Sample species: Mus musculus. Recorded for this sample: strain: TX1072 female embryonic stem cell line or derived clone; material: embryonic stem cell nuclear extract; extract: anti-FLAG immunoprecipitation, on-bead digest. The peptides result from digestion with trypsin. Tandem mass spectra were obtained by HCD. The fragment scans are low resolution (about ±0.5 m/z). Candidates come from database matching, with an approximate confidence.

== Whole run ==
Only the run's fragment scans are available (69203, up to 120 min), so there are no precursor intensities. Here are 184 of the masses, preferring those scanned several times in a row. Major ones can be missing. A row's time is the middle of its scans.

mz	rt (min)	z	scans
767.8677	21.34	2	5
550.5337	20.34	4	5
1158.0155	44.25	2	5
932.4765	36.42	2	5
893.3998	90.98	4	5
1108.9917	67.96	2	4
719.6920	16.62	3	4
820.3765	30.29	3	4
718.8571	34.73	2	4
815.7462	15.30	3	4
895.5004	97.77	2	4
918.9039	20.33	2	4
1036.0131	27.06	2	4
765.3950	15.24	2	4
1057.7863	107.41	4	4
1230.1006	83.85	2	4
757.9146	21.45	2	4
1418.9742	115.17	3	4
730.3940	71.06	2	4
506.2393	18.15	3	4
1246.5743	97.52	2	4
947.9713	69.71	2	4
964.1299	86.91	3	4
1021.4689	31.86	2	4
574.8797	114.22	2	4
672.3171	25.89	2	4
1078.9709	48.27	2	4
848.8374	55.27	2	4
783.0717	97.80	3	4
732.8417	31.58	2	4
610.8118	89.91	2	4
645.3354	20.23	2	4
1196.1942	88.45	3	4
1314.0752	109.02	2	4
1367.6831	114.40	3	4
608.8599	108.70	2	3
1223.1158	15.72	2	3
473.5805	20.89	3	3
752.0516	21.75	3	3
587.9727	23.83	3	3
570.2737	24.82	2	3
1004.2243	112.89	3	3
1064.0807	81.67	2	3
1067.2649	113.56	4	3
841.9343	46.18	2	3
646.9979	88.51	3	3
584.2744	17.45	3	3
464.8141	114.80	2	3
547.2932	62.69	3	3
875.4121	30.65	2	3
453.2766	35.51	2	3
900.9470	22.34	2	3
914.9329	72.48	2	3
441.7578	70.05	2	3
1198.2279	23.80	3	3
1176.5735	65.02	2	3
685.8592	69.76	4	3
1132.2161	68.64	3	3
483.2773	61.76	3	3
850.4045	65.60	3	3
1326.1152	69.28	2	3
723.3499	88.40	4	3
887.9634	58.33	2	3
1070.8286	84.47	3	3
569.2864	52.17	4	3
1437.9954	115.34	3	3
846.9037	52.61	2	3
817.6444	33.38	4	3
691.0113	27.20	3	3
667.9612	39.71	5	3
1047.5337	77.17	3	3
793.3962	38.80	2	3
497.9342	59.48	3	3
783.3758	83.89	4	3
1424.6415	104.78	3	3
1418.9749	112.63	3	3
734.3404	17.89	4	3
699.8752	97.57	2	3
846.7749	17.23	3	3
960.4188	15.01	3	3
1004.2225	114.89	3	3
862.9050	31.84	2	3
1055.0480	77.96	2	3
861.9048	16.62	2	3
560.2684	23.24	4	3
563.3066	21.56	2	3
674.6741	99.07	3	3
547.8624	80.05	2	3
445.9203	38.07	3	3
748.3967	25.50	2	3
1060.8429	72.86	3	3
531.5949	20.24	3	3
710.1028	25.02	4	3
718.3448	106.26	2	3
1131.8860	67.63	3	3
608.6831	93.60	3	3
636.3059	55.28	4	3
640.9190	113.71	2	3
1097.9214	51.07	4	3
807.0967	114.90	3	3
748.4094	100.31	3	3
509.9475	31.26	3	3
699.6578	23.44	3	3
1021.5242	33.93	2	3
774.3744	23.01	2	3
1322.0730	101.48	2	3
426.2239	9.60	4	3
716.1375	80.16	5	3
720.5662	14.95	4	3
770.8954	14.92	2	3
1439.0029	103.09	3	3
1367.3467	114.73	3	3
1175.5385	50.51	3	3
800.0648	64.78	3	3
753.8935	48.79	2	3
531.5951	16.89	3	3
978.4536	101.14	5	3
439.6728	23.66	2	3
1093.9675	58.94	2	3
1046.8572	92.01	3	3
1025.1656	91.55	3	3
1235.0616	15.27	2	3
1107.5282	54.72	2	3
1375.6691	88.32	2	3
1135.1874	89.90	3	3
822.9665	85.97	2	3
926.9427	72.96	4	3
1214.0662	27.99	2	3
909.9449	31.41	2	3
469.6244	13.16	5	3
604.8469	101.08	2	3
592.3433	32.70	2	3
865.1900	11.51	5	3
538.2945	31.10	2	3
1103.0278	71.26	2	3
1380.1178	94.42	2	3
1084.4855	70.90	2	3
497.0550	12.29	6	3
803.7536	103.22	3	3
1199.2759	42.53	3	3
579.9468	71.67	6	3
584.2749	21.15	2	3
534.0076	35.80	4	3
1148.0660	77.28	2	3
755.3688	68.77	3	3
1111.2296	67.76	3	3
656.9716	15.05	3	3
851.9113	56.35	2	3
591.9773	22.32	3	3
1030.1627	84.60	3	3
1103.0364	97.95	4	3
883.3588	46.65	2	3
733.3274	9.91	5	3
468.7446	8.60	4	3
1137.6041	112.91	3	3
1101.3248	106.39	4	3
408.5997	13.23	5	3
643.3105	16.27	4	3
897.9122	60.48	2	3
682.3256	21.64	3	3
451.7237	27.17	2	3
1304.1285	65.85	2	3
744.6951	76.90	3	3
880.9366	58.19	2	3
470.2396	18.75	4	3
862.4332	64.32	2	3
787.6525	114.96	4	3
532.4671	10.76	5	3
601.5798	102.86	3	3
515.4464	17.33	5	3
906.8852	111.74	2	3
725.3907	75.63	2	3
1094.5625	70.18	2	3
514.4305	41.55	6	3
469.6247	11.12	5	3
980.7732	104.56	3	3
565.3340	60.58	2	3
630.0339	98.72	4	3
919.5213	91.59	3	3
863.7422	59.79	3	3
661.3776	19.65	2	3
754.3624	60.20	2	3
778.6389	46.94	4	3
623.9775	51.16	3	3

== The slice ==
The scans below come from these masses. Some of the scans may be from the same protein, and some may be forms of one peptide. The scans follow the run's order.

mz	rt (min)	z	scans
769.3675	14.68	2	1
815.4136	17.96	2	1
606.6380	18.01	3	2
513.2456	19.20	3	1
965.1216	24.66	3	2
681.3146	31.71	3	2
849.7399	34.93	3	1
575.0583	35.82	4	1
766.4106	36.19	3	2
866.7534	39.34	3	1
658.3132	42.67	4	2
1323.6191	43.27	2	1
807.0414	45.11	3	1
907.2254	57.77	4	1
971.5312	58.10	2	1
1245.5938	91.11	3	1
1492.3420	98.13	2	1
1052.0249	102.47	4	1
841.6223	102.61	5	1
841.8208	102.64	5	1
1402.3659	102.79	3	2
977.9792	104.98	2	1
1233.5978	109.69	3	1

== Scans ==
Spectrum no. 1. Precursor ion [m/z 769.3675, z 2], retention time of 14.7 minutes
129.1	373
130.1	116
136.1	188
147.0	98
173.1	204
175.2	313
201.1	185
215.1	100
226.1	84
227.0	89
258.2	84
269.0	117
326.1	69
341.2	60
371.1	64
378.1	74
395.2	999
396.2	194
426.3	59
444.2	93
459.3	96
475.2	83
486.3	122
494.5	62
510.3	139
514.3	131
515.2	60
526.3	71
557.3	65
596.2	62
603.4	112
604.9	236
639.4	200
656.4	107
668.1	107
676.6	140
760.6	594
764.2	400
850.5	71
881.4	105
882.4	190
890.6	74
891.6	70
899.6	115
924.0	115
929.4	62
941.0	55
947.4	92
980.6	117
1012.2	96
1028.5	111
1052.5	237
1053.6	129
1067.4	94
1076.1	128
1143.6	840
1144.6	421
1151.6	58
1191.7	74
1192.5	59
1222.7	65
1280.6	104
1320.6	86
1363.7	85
Candidate: SLERGLDQEDYGR
Estimated probability: 99%
Peak labels: Y immonium at 136.1, a2 at 173.1, y1 at 175.2, b2 at 201.1, y2-17 at 215.1, y3-17 at 378.1, y3 at 395.2, y3+i at 396.2, b4 at 486.3, y4 at 510.3, b5-17 at 526.3, y10(2+) at 604.9, y5 or b6-17 at 639.4, b6 at 656.4, parent-18(2+) at 760.6, y7 at 882.4, b8 at 899.6, b9 at 1028.5, y9 at 1052.5, y9+i at 1053.6, b10 at 1143.6, b10+i at 1144.6, y10-17 at 1191.7, y10-17+i at 1192.5, y11-17 at 1320.6, b12 at 1363.7

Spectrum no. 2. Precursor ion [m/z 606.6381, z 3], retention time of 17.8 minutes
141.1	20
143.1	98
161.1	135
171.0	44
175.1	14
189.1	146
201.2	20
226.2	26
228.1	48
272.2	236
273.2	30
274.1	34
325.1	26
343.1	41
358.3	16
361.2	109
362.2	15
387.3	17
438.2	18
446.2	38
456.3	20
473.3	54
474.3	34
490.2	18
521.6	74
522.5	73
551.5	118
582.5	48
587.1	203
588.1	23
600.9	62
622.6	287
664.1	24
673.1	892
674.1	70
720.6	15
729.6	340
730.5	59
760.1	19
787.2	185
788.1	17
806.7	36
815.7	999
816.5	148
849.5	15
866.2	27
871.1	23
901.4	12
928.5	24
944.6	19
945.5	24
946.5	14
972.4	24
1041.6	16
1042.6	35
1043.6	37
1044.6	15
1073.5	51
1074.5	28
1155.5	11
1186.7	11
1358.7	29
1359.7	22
Candidate: STGDITAAGVTEASREPR
Estimated probability: 99%
Peak labels: a2 at 161.1, b2-18 at 171.0, b2 at 189.1, b3-18 at 228.1, y2 at 272.2, b4 at 361.2, b4+i at 362.2, a5 at 446.2, y8(2+) at 473.3, y10(2+) at 551.5, y11(2+) at 587.1, parent-18(3+) at 600.9, y12(2+) or b14-18(2+) at 622.6, y13-18(2+) at 664.1, y13(2+) at 673.1, y14(2+) at 729.6, y15(2+) at 787.2, y16(2+) at 815.7, y17(2+) at 866.2, y8-17 at 928.5, y8 at 945.5, y8+i at 946.5

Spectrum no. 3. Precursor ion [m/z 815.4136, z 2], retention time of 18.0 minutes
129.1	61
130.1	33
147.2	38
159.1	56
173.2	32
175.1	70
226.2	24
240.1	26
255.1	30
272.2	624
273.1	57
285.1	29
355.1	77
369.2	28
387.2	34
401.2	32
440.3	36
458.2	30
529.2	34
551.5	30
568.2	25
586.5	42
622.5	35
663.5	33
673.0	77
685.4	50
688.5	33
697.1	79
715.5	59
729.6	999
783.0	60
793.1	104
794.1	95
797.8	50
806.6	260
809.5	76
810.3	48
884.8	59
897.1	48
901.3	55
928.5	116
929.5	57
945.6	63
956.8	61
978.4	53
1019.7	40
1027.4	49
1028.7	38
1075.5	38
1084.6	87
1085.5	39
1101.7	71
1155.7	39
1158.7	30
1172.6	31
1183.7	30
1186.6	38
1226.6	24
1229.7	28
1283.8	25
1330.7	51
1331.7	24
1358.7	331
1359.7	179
Compared with scan 2, the neutral mass is about 188.08 Da lighter. Recurring here: that scan's y2, y8, y10(2+), y13(2+) and y14(2+). Shifted by that mass: scan 2's b4 to 173.2 (b2 here).
Candidate: GDITAAGVTEASREPR
Estimated probability: 99%
Peak labels: b2 at 173.2, y1 at 175.1, y2-17 at 255.1, y2 at 272.2, b4-18 at 369.2, b4 at 387.2, y3 at 401.2, b5-18 at 440.3, b5 at 458.2, y10(2+) at 551.5, y12(2+) at 622.5, y13(2+) at 673.0, b8 at 685.4, y6 at 715.5, y14(2+) at 729.6, parent-18(2+) at 806.6, y8-17 at 928.5, y8-17+i at 929.5, y8 at 945.6, y10-17 at 1084.6, y10-17+i at 1085.5, y10 at 1101.7, y11-17 at 1155.7, y11 at 1172.6, y12-17 at 1226.6, b13 at 1229.7, a14 at 1330.7, b14 at 1358.7, b14+i at 1359.7

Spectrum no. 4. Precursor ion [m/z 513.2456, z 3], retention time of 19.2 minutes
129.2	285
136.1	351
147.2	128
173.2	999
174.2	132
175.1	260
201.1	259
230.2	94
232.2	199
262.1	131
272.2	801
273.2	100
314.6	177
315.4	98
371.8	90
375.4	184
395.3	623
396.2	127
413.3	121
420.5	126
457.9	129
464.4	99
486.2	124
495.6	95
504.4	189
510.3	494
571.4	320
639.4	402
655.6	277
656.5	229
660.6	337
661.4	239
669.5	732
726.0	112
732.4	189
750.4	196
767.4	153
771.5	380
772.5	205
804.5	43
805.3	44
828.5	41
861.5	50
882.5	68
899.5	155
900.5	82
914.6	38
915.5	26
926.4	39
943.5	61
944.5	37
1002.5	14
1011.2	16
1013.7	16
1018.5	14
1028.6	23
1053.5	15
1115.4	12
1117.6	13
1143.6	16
The same neutral mass as scan 1, at another charge, but 5 min later. Shared peaks include that scan's b2, b8, b9, b10, y1, y3 and y4.
Candidate: SLERGLDQEDYGR
Estimated probability: 99%
Peak labels: Y immonium at 136.1, a2 at 173.2, y1 at 175.1, b2 at 201.1, y2 at 232.2, b5(2+) at 272.2, y6-18(2+) at 375.4, y3 at 395.3, y3+i at 396.2, y4 at 510.3, y5 at 639.4, y11(2+) at 669.5, y12(2+) at 726.0, y6-17 at 750.4, y6 at 767.4, b7 at 771.5, b7+i at 772.5, b8 at 899.5, b8+i at 900.5, b9 at 1028.6, b10 at 1143.6

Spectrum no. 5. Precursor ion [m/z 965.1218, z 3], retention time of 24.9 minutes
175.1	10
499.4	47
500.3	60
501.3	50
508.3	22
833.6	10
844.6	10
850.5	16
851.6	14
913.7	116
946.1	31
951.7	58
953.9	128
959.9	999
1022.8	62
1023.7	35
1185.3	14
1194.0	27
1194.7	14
Candidate: SRAEQMASVQNAQRENAGDRADFWR
Estimated probability: 60%
Peak labels: y1 at 175.1, y3 at 508.3, y6 at 850.5, b19(2+) at 1022.8, b22(2+) at 1194.0

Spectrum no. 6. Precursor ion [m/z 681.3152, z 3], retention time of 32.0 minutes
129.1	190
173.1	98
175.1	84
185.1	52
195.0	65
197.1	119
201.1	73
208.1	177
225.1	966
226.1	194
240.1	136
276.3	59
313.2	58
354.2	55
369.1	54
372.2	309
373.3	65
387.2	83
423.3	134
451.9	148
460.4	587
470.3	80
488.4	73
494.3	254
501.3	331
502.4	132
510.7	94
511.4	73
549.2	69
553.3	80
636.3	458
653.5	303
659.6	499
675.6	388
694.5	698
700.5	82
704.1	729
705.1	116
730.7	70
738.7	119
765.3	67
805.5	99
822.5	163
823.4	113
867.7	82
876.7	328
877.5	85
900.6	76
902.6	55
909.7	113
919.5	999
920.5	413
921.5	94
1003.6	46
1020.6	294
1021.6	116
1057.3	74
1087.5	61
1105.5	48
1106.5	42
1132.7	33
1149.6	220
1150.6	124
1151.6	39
Candidate: SHFEC[+31.9898]EKETPQSLAFTR
Estimated probability: 90%
Peak labels: y1 at 175.1, a2 at 197.1, b2 at 225.1, y2 at 276.3, b3-18 at 354.2, b3 at 372.2, b3+i at 373.3, y3 at 423.3, y8(2+) at 460.4, y4 at 494.3, b4 at 501.3, b4+i at 502.4, y9(2+) at 510.7, b9-18(2+) at 553.3, b5 at 636.3, parent-18(3+) at 675.6, y6 at 694.5, y12(2+) at 704.1, b6 at 765.3, y7-17 at 805.5, y7 at 822.5, y15-18(2+) at 900.6, y15(2+) at 909.7, y8 at 919.5, y8+i at 920.5, y9-17 at 1003.6, y9 at 1020.6, y9+i at 1021.6, b9-18 at 1105.5, y10-17 at 1132.7, y10 at 1149.6, y10+i at 1150.6

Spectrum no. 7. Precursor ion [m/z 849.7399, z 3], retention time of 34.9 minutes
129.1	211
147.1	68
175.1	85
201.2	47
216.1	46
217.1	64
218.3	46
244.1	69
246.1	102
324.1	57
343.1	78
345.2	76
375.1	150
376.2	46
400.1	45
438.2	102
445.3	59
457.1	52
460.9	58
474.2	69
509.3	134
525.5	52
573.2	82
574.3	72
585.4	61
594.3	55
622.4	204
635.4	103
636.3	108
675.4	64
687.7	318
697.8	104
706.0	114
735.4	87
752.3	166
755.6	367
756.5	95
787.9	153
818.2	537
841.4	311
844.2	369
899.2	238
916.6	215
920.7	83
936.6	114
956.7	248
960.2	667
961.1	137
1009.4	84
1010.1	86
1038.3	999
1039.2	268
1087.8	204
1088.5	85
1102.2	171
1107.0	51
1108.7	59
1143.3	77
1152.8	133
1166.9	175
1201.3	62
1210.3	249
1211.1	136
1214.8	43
Candidate: KSEQYDTADVPTYEEVTPYRR
Estimated probability: 99%
Peak labels: y1 at 175.1, b2 at 216.1, b3 at 345.2, a4 at 445.3, y7(2+) at 460.9, y8(2+) at 525.5, y4-18 at 573.2, b5 at 636.3, y5-17 at 675.4, y11(2+) at 706.0, y12(2+) at 755.6, parent-18(3+) at 844.2, y15(2+) at 899.2, y7 at 920.7, y16(2+) at 956.7, y17(2+) or b9 at 1038.3, y18(2+) at 1102.2, y19(2+) at 1166.9, y20-18(2+) at 1201.3, y20(2+) at 1210.3

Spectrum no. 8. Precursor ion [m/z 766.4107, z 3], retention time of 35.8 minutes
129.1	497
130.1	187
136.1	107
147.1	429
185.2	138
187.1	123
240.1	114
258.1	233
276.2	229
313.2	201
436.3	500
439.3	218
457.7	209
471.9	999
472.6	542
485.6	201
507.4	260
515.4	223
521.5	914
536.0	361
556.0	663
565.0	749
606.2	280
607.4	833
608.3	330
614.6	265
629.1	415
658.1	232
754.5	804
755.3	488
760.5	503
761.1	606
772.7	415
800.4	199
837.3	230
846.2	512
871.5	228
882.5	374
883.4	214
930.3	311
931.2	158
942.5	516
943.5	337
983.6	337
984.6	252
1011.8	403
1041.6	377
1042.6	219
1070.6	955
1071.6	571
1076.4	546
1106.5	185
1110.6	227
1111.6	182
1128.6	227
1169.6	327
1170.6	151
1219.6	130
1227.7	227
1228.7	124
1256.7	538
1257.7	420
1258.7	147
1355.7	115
Candidate: KSREDLAAAVSVSTKFPAYEK
Estimated probability: 99%
Peak labels: y1-18 at 129.1, Y immonium at 136.1, y1 at 147.1, y2-18 at 258.1, y2 at 276.2, b8(2+) at 436.3, y3 at 439.3, b9(2+) at 471.9, b14(3+) at 472.6, b15(3+) at 515.4, b10(2+) at 521.5, y9(2+) at 536.0, b11(2+) at 565.0, y5 at 607.4, y5+i at 608.3, b12(2+) at 614.6, y11(2+) at 629.1, b13(2+) at 658.1, y6 at 754.5, y6+i at 755.3, parent-18(3+) at 760.5, b15(2+) at 772.7, b7 at 800.4, b16(2+) at 846.2, b8 at 871.5, y7 at 882.5, y7+i at 883.4, b18(2+) at 930.3, b9 at 942.5, b9+i at 943.5, y8 at 983.6, y8+i at 984.6, b19(2+) at 1011.8, b10 or y19(2+) at 1041.6, y9 at 1070.6, y9+i at 1071.6, b20(2+) at 1076.4, b11-18 at 1110.6, b11-18+i at 1111.6, b11 at 1128.6, y10 at 1169.6, y10+i at 1170.6, b12 at 1227.7, b12+i at 1228.7, y11 at 1256.7, y11+i at 1257.7, y12 at 1355.7

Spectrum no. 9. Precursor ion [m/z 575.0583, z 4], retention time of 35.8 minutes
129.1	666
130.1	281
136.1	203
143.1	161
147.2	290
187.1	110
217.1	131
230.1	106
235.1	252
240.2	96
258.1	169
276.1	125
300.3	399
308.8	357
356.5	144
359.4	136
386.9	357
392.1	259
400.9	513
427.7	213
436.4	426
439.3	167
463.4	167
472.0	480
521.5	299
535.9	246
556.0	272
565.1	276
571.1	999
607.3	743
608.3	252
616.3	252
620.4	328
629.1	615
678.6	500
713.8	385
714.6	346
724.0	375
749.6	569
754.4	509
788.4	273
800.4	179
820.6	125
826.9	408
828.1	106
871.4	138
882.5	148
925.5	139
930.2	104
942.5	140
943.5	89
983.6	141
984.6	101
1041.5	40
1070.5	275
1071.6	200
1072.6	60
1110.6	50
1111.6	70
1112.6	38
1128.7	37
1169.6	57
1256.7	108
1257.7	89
Same neutral mass as scan 8, at another charge and at about the same time. Recurring here: scan 8's y6, y7, y8, y9, y9(2+), y10, y11 and y11(2+).
Candidate: KSREDLAAAVSVSTKFPAYEK
Estimated probability: 99%
Peak labels: y1-18 at 129.1, Y immonium at 136.1, y1 at 147.2, y2-18 at 258.1, y2 at 276.1, b5(2+) at 308.8, b7(2+) at 400.9, b8(2+) at 436.4, y3 at 439.3, b9(2+) at 472.0, b10(2+) at 521.5, y9(2+) at 535.9, b11(2+) at 565.1, y5 at 607.3, y5+i at 608.3, b5 at 616.3, y11(2+) at 629.1, y12(2+) at 678.6, y13(2+) at 713.8, y20(3+) at 724.0, y14(2+) at 749.6, y6 at 754.4, b7 at 800.4, b8 at 871.4, y7 at 882.5, b9-17 at 925.5, b18(2+) at 930.2, b9 at 942.5, b9+i at 943.5, y8 at 983.6, y8+i at 984.6, y9 at 1070.5, y9+i at 1071.6, b11-18 at 1110.6, b11-17 at 1111.6, b11-17+i at 1112.6, b11 at 1128.7, y10 at 1169.6, y11 at 1256.7, y11+i at 1257.7

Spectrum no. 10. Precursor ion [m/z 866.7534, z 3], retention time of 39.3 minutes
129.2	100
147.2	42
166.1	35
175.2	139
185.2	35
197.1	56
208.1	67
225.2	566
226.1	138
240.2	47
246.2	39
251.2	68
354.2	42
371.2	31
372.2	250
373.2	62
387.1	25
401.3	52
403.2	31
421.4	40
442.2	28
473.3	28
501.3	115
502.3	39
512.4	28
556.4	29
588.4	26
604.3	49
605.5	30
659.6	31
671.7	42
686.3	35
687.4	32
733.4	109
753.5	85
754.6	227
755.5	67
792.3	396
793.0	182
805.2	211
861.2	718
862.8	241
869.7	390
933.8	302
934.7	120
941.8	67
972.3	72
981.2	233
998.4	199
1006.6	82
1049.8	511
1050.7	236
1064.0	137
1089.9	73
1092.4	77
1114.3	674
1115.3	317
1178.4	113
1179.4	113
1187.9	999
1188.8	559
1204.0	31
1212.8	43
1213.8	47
Relative to scan 6, this peptide measures about 556.31 Da heavier. Shared peaks include scan 6's b2, b3, b4 and y1. Moved by the same mass, divided by the ion's charge: that scan's y15(2+) to 1187.9 (y20(2+) here).
Candidate: SHFECEKETPQSLAFTRGEVFR
Estimated probability: 99%
Peak labels: y1 at 175.2, a2 at 197.1, b2 at 225.2, b4(2+) at 251.2, b3-18 at 354.2, b3 at 372.2, b3+i at 373.2, y3-18 at 403.2, y3 at 421.4, a4 at 473.3, b4 at 501.3, b4+i at 502.3, b5 at 604.3, b6 at 733.4, y13(2+) at 754.6, y20(3+) at 792.3, y14(2+) at 805.2, y15(2+) at 869.7, y16(2+) at 933.8, y17(2+) at 998.4, y18(2+) at 1049.8, y19(2+) at 1114.3, y20(2+) at 1187.9, b21(2+) at 1212.8

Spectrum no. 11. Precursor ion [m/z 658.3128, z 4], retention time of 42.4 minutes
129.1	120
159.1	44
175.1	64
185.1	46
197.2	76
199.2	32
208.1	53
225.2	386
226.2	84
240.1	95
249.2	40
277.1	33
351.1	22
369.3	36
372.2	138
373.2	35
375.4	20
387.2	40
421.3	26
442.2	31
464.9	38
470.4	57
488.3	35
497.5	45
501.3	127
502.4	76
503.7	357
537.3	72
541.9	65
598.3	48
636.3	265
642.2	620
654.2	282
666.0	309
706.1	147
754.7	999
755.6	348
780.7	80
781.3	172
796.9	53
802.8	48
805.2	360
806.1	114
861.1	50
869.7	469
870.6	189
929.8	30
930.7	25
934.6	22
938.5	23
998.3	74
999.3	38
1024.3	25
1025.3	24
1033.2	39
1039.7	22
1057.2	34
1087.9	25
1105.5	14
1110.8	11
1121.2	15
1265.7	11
Against scan 10, the neutral mass is about 31.98 Da heavier. Recurring here: that scan's b3, b4, y1, y3, y13(2+), y14(2+), y15(2+) and y17(2+). Shifted by that mass: that scan's b5 to 636.3.
Candidate: SHFEC[+31.9898]EKETPQSLAFTRGEVFR
Estimated probability: 90%
Peak labels: y1 at 175.1, a2 at 197.2, b2 at 225.2, b3 at 372.2, b3+i at 373.2, y3 at 421.3, b4 at 501.3, y13(3+) at 503.7, y9(2+) at 541.9, y10(2+) at 598.3, b5 at 636.3, y11(2+) at 642.2, parent-18(4+) at 654.2, y17(3+) or b11-18(2+) at 666.0, y12(2+) at 706.1, y13(2+) at 754.7, y14(2+) at 805.2, y15(2+) at 869.7, b16(2+) at 934.6, y17(2+) at 998.3

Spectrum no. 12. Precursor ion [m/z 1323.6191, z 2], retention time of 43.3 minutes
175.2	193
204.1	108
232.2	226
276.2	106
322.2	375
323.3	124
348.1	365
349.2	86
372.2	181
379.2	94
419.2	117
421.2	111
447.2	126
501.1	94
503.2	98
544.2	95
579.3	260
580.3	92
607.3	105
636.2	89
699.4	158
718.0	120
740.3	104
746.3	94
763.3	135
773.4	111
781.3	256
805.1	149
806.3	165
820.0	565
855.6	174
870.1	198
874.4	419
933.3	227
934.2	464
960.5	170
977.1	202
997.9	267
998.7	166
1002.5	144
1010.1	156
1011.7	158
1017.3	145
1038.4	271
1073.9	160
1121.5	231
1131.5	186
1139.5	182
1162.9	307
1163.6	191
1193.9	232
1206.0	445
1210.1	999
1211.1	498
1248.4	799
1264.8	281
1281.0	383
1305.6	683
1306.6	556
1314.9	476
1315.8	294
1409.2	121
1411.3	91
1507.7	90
Compared with scan 10, this peptide measures about 47.99 Da heavier. Shared peaks include that scan's b3, b4, y1, y3 and y14(2+). Moved by the same mass: that scan's b6 to 781.3.
Candidate: SHFEC[+47.9847]EKETPQSLAFTRGEVFR
Estimated probability: 85%
Peak labels: y1 at 175.2, y2 at 322.2, b3 at 372.2, y3 at 421.2, b4 at 501.1, y5 at 607.3, y6-17 at 746.3, y6 at 763.3, b6 at 781.3, y14(2+) at 805.1, y8 at 1011.7, b8 at 1038.4, b9-18 at 1121.5, b9 at 1139.5, b20(2+) at 1162.9, parent-18(2+) at 1314.9, y13 at 1507.7

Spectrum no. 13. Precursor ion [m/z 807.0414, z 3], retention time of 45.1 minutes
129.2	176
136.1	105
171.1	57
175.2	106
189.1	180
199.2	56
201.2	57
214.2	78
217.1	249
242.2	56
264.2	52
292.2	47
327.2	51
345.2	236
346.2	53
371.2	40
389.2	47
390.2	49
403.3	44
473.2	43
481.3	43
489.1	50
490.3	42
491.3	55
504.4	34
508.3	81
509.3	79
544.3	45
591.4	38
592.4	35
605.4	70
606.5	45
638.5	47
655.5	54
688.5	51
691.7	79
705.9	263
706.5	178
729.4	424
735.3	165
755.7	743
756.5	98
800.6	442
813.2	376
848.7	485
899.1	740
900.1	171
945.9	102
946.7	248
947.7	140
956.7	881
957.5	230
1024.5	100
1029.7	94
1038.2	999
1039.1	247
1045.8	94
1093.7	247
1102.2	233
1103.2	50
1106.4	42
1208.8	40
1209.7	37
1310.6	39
Relative to scan 7, the neutral mass is about 128.10 Da lighter. The peaks in common include scan 7's y1, y11(2+), y12(2+), y15(2+), y16(2+) and y18(2+). Shifted by that mass: scan 7's b3 to 217.1 (b2 here), b5 to 508.3 (b4 here).
Candidate: SEQYDTADVPTYEEVTPYRR
Estimated probability: 99%
Peak labels: Y immonium at 136.1, y1 at 175.2, a2 at 189.1, b2-18 at 199.2, b2 at 217.1, b3-18 at 327.2, b3 at 345.2, b4-17 at 491.3, b4 at 508.3, y4 at 591.4, y11(2+) at 705.9, y18(3+) at 735.3, y12(2+) at 755.7, y13(2+) at 813.2, y14(2+) at 848.7, y15(2+) at 899.1, y16(2+) at 956.7, y17(2+) at 1038.2, y18(2+) at 1102.2, b10 at 1106.4

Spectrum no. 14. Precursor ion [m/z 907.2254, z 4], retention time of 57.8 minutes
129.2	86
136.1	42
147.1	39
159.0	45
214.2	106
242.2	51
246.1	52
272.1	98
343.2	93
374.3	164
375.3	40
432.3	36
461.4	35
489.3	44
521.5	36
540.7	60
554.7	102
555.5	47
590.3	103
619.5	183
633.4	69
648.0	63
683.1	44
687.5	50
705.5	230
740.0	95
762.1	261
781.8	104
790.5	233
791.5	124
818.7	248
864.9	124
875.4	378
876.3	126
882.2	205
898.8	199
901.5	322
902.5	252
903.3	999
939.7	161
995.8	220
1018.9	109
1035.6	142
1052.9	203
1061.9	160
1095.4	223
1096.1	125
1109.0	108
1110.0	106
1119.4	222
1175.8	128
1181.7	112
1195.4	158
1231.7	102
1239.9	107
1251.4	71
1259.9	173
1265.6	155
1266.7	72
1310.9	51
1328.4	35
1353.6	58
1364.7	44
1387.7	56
Candidate: TGLATKDGNLHEGDIILKINGTVTENMSLTDARK
Estimated probability: 99%
Peak labels: y1-18 at 129.2, y1 at 147.1, b2 at 159.0, b3 at 272.1, b4 at 343.2, y3 at 374.3, y3+i at 375.3, y8(2+) at 461.4, y4 at 489.3, b11(2+) at 554.7, y5 at 590.3, b12(2+) at 619.5, y11(2+) at 633.4, b13(2+) at 648.0, y12(2+) at 683.1, b7 at 687.5, b14(2+) at 705.5, y20(3+) at 740.0, b15(2+) or y14(2+) at 762.1, y7 at 790.5, y7+i at 791.5, b16(2+) at 818.7, b25(3+) at 864.9, b17(2+) at 875.4, y17(2+) at 939.7, b19(2+) at 995.8, y28(3+) at 1018.9, y9 at 1035.6, y19(2+) or b20(2+) at 1052.9, y29(3+) at 1061.9, y30(3+) at 1095.4, y20(2+) or b32(3+) at 1109.0, y33(3+) at 1175.8, y22(2+) at 1195.4, b24(2+) at 1231.7, y23(2+) at 1259.9, y11 at 1265.6, y11+i at 1266.7, y24(2+) at 1328.4, y12 at 1364.7

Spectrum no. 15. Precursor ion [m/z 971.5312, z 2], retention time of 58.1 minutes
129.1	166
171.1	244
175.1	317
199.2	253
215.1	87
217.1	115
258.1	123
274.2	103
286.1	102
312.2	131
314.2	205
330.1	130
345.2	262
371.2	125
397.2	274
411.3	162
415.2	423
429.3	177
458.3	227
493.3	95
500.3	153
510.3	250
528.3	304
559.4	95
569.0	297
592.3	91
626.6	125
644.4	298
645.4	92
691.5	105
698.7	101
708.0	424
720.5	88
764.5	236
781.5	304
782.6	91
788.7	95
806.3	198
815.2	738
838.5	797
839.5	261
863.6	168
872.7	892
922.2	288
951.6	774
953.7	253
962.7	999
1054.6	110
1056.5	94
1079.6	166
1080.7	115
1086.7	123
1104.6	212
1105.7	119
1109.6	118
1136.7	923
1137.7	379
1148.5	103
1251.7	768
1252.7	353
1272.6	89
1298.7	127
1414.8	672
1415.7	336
Candidate: VVDTLYDGKLGHWLAVR
Estimated probability: 99%
Peak labels: a2 at 171.1, y1 at 175.1, b2 at 199.2, y2 at 274.2, a3 at 286.1, b3 at 314.2, y3 at 345.2, b4-18 at 397.2, b4 at 415.2, y4 at 458.3, a5 at 500.3, b5-18 at 510.3, b5 at 528.3, y10(2+) at 569.0, y11(2+) at 626.6, y5 at 644.4, y5+i at 645.4, b6 at 691.5, y12(2+) at 708.0, y13(2+) or y6-17 at 764.5, y6 at 781.5, y6+i at 782.6, b7 at 806.3, y14(2+) at 815.2, y7 at 838.5, y7+i at 839.5, y15-18(2+) or b8 at 863.6, y15(2+) at 872.7, y16(2+) at 922.2, y8 at 951.6, parent-18(2+) at 962.7, y9 at 1079.6, y9+i at 1080.7, b10-18 at 1086.7, b10 at 1104.6, b10+i at 1105.7, y10 at 1136.7, y10+i at 1137.7, y11 at 1251.7, y11+i at 1252.7, b12 at 1298.7, y12 at 1414.8, y12+i at 1415.7

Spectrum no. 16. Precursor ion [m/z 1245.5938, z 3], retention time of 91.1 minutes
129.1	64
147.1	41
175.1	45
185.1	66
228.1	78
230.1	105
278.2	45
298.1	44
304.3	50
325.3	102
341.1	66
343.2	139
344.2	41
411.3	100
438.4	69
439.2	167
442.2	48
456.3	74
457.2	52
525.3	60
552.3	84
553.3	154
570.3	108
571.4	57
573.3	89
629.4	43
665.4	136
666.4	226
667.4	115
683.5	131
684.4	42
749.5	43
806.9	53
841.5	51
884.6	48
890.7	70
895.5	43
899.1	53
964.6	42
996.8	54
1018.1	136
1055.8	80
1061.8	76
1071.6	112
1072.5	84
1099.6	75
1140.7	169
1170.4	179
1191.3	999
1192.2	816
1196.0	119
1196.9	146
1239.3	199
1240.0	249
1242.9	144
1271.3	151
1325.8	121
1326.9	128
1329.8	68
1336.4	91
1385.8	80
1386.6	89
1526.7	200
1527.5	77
Candidate: QTLINIPALN[+0.9840]DSDSEVEDISEIESNRSFSPEER
Estimated probability: 25%
Alternatives: QTLINIPALNDSDSEVEDISEIESNRSFSPEER at M+1 (confidence 25%); QTLINIPALNDSDSEVEDISEIESN[+0.9840]RSFSPEER (confidence 20%)
Peak labels (top candidate): y1 at 175.1, b2 at 230.1, y2 at 304.3, b3-18 at 325.3, b3 at 343.2, b4-18 at 438.4, b4-17 at 439.2, b4 at 456.3, b5-18 at 552.3, b5-17 at 553.3, b5 at 570.3, b6-18 at 665.4, b6-17 at 666.4, b6-17+i at 667.4, b6 at 683.5, b6+i at 684.4, y15(2+) at 890.7, b9 at 964.6, y28(3+) at 1055.8, y20(2+) at 1170.4, parent-18(3+) at 1240.0, y22(2+) at 1271.3, y27(2+) at 1526.7

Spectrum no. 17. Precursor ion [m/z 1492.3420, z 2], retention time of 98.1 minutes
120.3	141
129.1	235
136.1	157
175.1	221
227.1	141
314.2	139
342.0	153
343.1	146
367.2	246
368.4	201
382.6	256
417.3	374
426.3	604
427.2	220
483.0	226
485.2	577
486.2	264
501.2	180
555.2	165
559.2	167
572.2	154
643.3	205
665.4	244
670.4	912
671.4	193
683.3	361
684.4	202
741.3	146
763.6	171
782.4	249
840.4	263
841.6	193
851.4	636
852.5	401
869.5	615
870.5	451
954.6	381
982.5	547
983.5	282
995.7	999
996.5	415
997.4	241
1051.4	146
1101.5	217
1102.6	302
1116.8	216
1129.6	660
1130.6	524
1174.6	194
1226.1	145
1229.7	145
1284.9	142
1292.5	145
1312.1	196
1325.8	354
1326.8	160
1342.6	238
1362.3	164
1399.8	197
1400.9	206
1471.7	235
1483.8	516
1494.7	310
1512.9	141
Candidate: GLVREDAVLYLLEIPKGETVTILAQSR
Estimated probability: 99%
Peak labels: Y immonium at 136.1, y1 at 175.1, b4 at 426.3, b4+i at 427.2, b5 at 555.2, b6 at 670.4, b6+i at 671.4, b7 at 741.3, b8 at 840.4, b10 at 1116.8, y11 at 1174.6, b11 at 1229.7, b12-17 at 1325.8, b12-17+i at 1326.8, b12 at 1342.6, y13 at 1399.8, y13+i at 1400.9, b13 at 1471.7, y14 at 1512.9

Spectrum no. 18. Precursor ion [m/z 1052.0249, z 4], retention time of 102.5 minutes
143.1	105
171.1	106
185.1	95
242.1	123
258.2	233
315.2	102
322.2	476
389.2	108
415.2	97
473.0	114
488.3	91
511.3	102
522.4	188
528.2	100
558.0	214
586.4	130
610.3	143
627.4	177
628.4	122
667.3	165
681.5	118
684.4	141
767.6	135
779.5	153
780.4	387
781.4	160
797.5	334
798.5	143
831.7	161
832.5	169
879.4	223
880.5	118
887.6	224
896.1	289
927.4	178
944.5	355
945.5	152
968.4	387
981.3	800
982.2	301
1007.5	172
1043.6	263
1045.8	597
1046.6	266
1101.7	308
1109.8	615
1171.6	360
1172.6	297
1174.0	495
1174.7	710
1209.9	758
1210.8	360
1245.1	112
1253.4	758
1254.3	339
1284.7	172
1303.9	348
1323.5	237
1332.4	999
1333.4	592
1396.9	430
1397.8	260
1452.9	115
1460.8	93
Candidate: LAGGNDVGIFVAGIQEGTSAEQEGLQEGDQILKVNTQDFR at M+1
Estimated probability: 80%
Peak labels: b2 at 185.1, b3 at 242.1, y2 at 322.2, b10(2+) at 473.0, b6-17 at 511.3, b11(2+) at 522.4, b6 at 528.2, b12(2+) at 558.0, b13(2+) at 586.4, b7-17 at 610.3, b7 at 627.4, b8-17 at 667.3, y11(2+) at 681.5, b8 at 684.4, y13(2+) at 767.6, b9-18 at 779.5, y6 at 780.4, y6+i at 781.4, b9 at 797.5, b9+i at 798.5, y7 at 879.4, y7+i at 880.5, y15(2+) at 896.1, b10-17 at 927.4, b10 at 944.5, b10+i at 945.5, y17(2+) at 981.3, y8 at 1007.5, b11 at 1043.6, y18(2+) at 1045.8, y19(2+) at 1109.8, b13 at 1171.6, b13+i at 1172.6, y20(2+) at 1174.0, y21(2+) at 1209.9, y22(2+) at 1253.4, b14 at 1284.7, y23(2+) at 1303.9, y24(2+) at 1332.4, y25(2+) at 1396.9, y26(2+) at 1460.8

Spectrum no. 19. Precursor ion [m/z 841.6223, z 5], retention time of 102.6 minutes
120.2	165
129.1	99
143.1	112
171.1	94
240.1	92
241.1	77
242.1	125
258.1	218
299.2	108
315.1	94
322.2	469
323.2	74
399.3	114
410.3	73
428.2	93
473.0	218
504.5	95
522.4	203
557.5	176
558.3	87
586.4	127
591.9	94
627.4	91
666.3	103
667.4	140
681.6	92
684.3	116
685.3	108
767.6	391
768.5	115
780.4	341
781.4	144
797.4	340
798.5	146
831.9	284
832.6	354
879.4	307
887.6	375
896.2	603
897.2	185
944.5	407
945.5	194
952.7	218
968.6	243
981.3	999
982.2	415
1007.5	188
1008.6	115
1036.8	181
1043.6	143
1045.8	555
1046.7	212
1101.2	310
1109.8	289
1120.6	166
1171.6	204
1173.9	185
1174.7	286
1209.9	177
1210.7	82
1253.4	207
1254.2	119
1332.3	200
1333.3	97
Candidate: LAGGNDVGIFVAGIQEGTSAEQEGLQEGDQILKVNTQDFR
Estimated probability: 99%
Peak labels: F immonium at 120.2, b3 at 242.1, b4 at 299.2, y2 at 322.2, b10(2+) at 473.0, y8(2+) at 504.5, b11(2+) at 522.4, b7 at 627.4, y5 at 666.3, b8-17 at 667.4, y11(2+) at 681.6, b8 at 684.3, y13(2+) at 767.6, y6 at 780.4, y6+i at 781.4, b9 at 797.4, b9+i at 798.5, y7 at 879.4, y15(2+) at 896.2, b10 at 944.5, b10+i at 945.5, y16(2+) at 952.7, y17(2+) at 981.3, y8 at 1007.5, y8+i at 1008.6, b11 at 1043.6, y18(2+) at 1045.8, y19(2+) at 1109.8, y9 at 1120.6, b13 at 1171.6, y21(2+) at 1209.9, y22(2+) at 1253.4, y24(2+) at 1332.3

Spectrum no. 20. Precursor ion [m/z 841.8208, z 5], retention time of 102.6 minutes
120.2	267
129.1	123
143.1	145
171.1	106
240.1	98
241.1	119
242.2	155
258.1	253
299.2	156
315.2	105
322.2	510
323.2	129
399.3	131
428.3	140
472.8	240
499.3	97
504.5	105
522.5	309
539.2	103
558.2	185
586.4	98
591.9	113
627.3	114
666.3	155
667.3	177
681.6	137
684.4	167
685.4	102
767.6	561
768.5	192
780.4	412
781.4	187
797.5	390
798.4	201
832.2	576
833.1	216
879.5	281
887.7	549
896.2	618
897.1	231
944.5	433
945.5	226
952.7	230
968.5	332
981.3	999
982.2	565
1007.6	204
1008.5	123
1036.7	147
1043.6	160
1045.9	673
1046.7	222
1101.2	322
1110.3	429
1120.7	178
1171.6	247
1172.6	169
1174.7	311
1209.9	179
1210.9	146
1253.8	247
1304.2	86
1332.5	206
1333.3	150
Compared with scan 19, this peptide measures about 0.99 Da heavier. Shared peaks include that scan's y8, y8(2+), y9, y11(2+), y13(2+), y19(2+), y22(2+) and y24(2+).
Candidate: LAGGNDVGIFVAGIQEGTSAEQEGLQ[+0.9840]EGDQILKVNTQDFR
Estimated probability: 50%
Alternatives: LAGGNDVGIFVAGIQEGTSAEQ[+0.9840]EGLQEGDQILKVNTQDFR (confidence 25%); LAGGNDVGIFVAGIQEGTSAEQEGLQEGDQ[+0.9840]ILKVNTQDFR (confidence 15%)
Peak labels (top candidate): F immonium at 120.2, b3 at 242.2, b4 at 299.2, y2 at 322.2, y8(2+) at 504.5, b11(2+) at 522.5, b13(2+) at 586.4, b7 at 627.3, y5 at 666.3, b8-17 at 667.3, y11(2+) at 681.6, b8 at 684.4, y13(2+) at 767.6, y6 at 780.4, y6+i at 781.4, b9 at 797.5, b9+i at 798.4, y14(2+) at 832.2, y7 at 879.5, b10 at 944.5, b10+i at 945.5, y8 at 1007.6, y8+i at 1008.5, b11 at 1043.6, y19(2+) at 1110.3, y9 at 1120.7, b13 at 1171.6, b13+i at 1172.6, y20(2+) at 1174.7, y22(2+) at 1253.8, y23(2+) at 1304.2, y24(2+) at 1332.5

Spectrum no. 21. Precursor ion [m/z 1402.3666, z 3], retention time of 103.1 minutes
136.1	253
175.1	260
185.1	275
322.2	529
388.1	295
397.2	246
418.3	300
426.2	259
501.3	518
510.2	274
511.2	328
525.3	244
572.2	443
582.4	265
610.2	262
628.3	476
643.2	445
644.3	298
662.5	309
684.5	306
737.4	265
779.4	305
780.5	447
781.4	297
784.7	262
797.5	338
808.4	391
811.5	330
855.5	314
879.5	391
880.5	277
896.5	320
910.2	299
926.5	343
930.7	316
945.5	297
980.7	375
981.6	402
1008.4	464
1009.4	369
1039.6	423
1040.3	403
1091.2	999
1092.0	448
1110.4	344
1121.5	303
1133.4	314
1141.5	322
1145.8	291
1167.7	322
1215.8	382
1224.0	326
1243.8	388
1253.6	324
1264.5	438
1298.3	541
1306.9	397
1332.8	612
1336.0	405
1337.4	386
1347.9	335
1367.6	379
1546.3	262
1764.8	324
Candidate: LAGGNDVGIFVAGIQEGTSAEQEGLQEGDQILKVNTQ[+0.9840]DFR
Estimated probability: 45%
Alternatives: LAGGNDVGIFVAGIQEGTSAEQEGLQEGDQILKVN[+0.9840]TQDFR (confidence 40%)
Peak labels (top candidate): y1 at 175.1, b2 at 185.1, y2 at 322.2, b6-18 at 510.2, b7-17 at 610.2, b8 at 684.5, b9-18 at 779.4, b9 at 797.5, y15(2+) at 896.5, y17(2+) at 981.6, y8 at 1008.4, y8+i at 1009.4, y9 at 1121.5, y22(2+) at 1253.6, y24(2+) at 1332.8, b27(2+) at 1336.0, y28(2+) at 1546.3

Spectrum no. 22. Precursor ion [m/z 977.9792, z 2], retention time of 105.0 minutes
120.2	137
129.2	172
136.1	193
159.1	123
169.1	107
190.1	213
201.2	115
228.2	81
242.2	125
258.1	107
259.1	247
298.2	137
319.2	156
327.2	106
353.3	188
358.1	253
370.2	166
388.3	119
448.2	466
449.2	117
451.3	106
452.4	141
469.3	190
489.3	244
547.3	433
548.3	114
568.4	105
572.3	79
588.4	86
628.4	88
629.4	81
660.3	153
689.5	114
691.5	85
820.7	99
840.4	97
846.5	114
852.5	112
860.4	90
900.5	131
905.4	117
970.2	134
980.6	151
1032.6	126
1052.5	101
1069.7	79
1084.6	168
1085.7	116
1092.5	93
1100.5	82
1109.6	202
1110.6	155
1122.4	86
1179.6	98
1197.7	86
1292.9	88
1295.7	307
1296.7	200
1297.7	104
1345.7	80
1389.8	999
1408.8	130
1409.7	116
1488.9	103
Candidate: [+42.0106]-M[+15.9949]EEVIWEQYTVTLQK
Estimated probability: 99%
Peak labels: y1-18 at 129.2, Y immonium at 136.1, W immonium at 159.1, b1 at 190.1, y2-17 at 258.1, b2 at 319.2, y3-18 at 370.2, y3 at 388.3, b3 at 448.2, b3+i at 449.2, y4 at 489.3, b4 at 547.3, b4+i at 548.3, y5 at 588.4, b5 at 660.3, y6 at 689.5, b6 at 846.5, y7 at 852.5, y8 at 980.6, y9 at 1109.6, y9+i at 1110.6, y10 at 1295.7, y10+i at 1296.7, y11 at 1408.8, y11+i at 1409.7

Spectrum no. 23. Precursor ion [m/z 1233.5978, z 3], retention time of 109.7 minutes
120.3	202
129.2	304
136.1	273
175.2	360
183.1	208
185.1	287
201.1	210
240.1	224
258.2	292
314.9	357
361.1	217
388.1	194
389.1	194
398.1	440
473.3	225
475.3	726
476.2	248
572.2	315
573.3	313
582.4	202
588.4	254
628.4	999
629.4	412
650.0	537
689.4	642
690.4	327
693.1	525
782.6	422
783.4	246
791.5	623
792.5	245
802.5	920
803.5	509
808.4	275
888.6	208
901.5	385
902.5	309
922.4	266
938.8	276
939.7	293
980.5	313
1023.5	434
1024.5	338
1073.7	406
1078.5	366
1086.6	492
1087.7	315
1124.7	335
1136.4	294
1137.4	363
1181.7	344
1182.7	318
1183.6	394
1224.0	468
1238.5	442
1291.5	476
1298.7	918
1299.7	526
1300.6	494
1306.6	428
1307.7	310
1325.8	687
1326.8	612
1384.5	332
Candidate: not identified

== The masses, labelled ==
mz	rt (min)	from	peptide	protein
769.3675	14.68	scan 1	SLERGLDQEDYGR	Tjp2
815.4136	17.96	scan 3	GDITAAGVTEASREPR	Tjp2
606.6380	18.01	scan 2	STGDITAAGVTEASREPR	Tjp2
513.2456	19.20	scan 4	SLERGLDQEDYGR	Tjp2
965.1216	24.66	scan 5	SRAEQMASVQNAQRENAGDRADFWR (uncertain)	Tjp2, if the peptide is right
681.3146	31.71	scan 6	SHFEC[+31.9898]EKETPQSLAFTR	Tjp2
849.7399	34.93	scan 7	KSEQYDTADVPTYEEVTPYRR	Mpp7
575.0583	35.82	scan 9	KSREDLAAAVSVSTKFPAYEK	Tjp2
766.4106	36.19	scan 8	KSREDLAAAVSVSTKFPAYEK	Tjp2
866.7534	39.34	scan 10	SHFECEKETPQSLAFTRGEVFR	Tjp2
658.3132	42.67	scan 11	SHFEC[+31.9898]EKETPQSLAFTRGEVFR	Tjp2
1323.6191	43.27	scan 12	SHFEC[+47.9847]EKETPQSLAFTRGEVFR	Tjp2
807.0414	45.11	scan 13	SEQYDTADVPTYEEVTPYRR	Mpp7
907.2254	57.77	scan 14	TGLATKDGNLHEGDIILKINGTVTENMSLTDARK	Tjp2
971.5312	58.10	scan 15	VVDTLYDGKLGHWLAVR	Tjp2
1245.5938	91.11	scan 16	QTLINIPALN[+0.9840]DSDSEVEDISEIESNRSFSPEER (only a guess)	Tjp2, if the peptide is right
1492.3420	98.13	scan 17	GLVREDAVLYLLEIPKGETVTILAQSR	Tjp2
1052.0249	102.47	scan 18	LAGGNDVGIFVAGIQEGTSAEQEGLQEGDQILKVNTQDFR at M+1 (uncertain)	Tjp2, if the peptide is right
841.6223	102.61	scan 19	LAGGNDVGIFVAGIQEGTSAEQEGLQEGDQILKVNTQDFR	Tjp2
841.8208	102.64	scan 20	LAGGNDVGIFVAGIQEGTSAEQEGLQ[+0.9840]EGDQILKVNTQDFR (site uncertain)	Tjp2
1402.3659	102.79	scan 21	LAGGNDVGIFVAGIQEGTSAEQEGLQEGDQILKVNTQ[+0.9840]DFR (site uncertain)	Tjp2
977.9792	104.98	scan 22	[+42.0106]-M[+15.9949]EEVIWEQYTVTLQK	Tjp2
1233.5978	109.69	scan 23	unassigned	-

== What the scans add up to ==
- Scans 1, 2, 3, 4, 6, 8, 9, 10, 11, 12, 14, 15, 17, 19, 20, 21 and 22: 11 peptides of Tight junction protein 2 (Tjp2, Q9Z0U1). These scans cover residues 1-15, 173-185, 315-348, 441-458, 505-571, 591-629 and 683-703 of its 1167 residues. Scans 5, 16 and 18 may belong here too.
- Scans 7 and 13: 2 peptides of MAGUK p55 subfamily member 7 (Mpp7, Q8BVD5). These scans cover residues 342-362 of its 576 residues.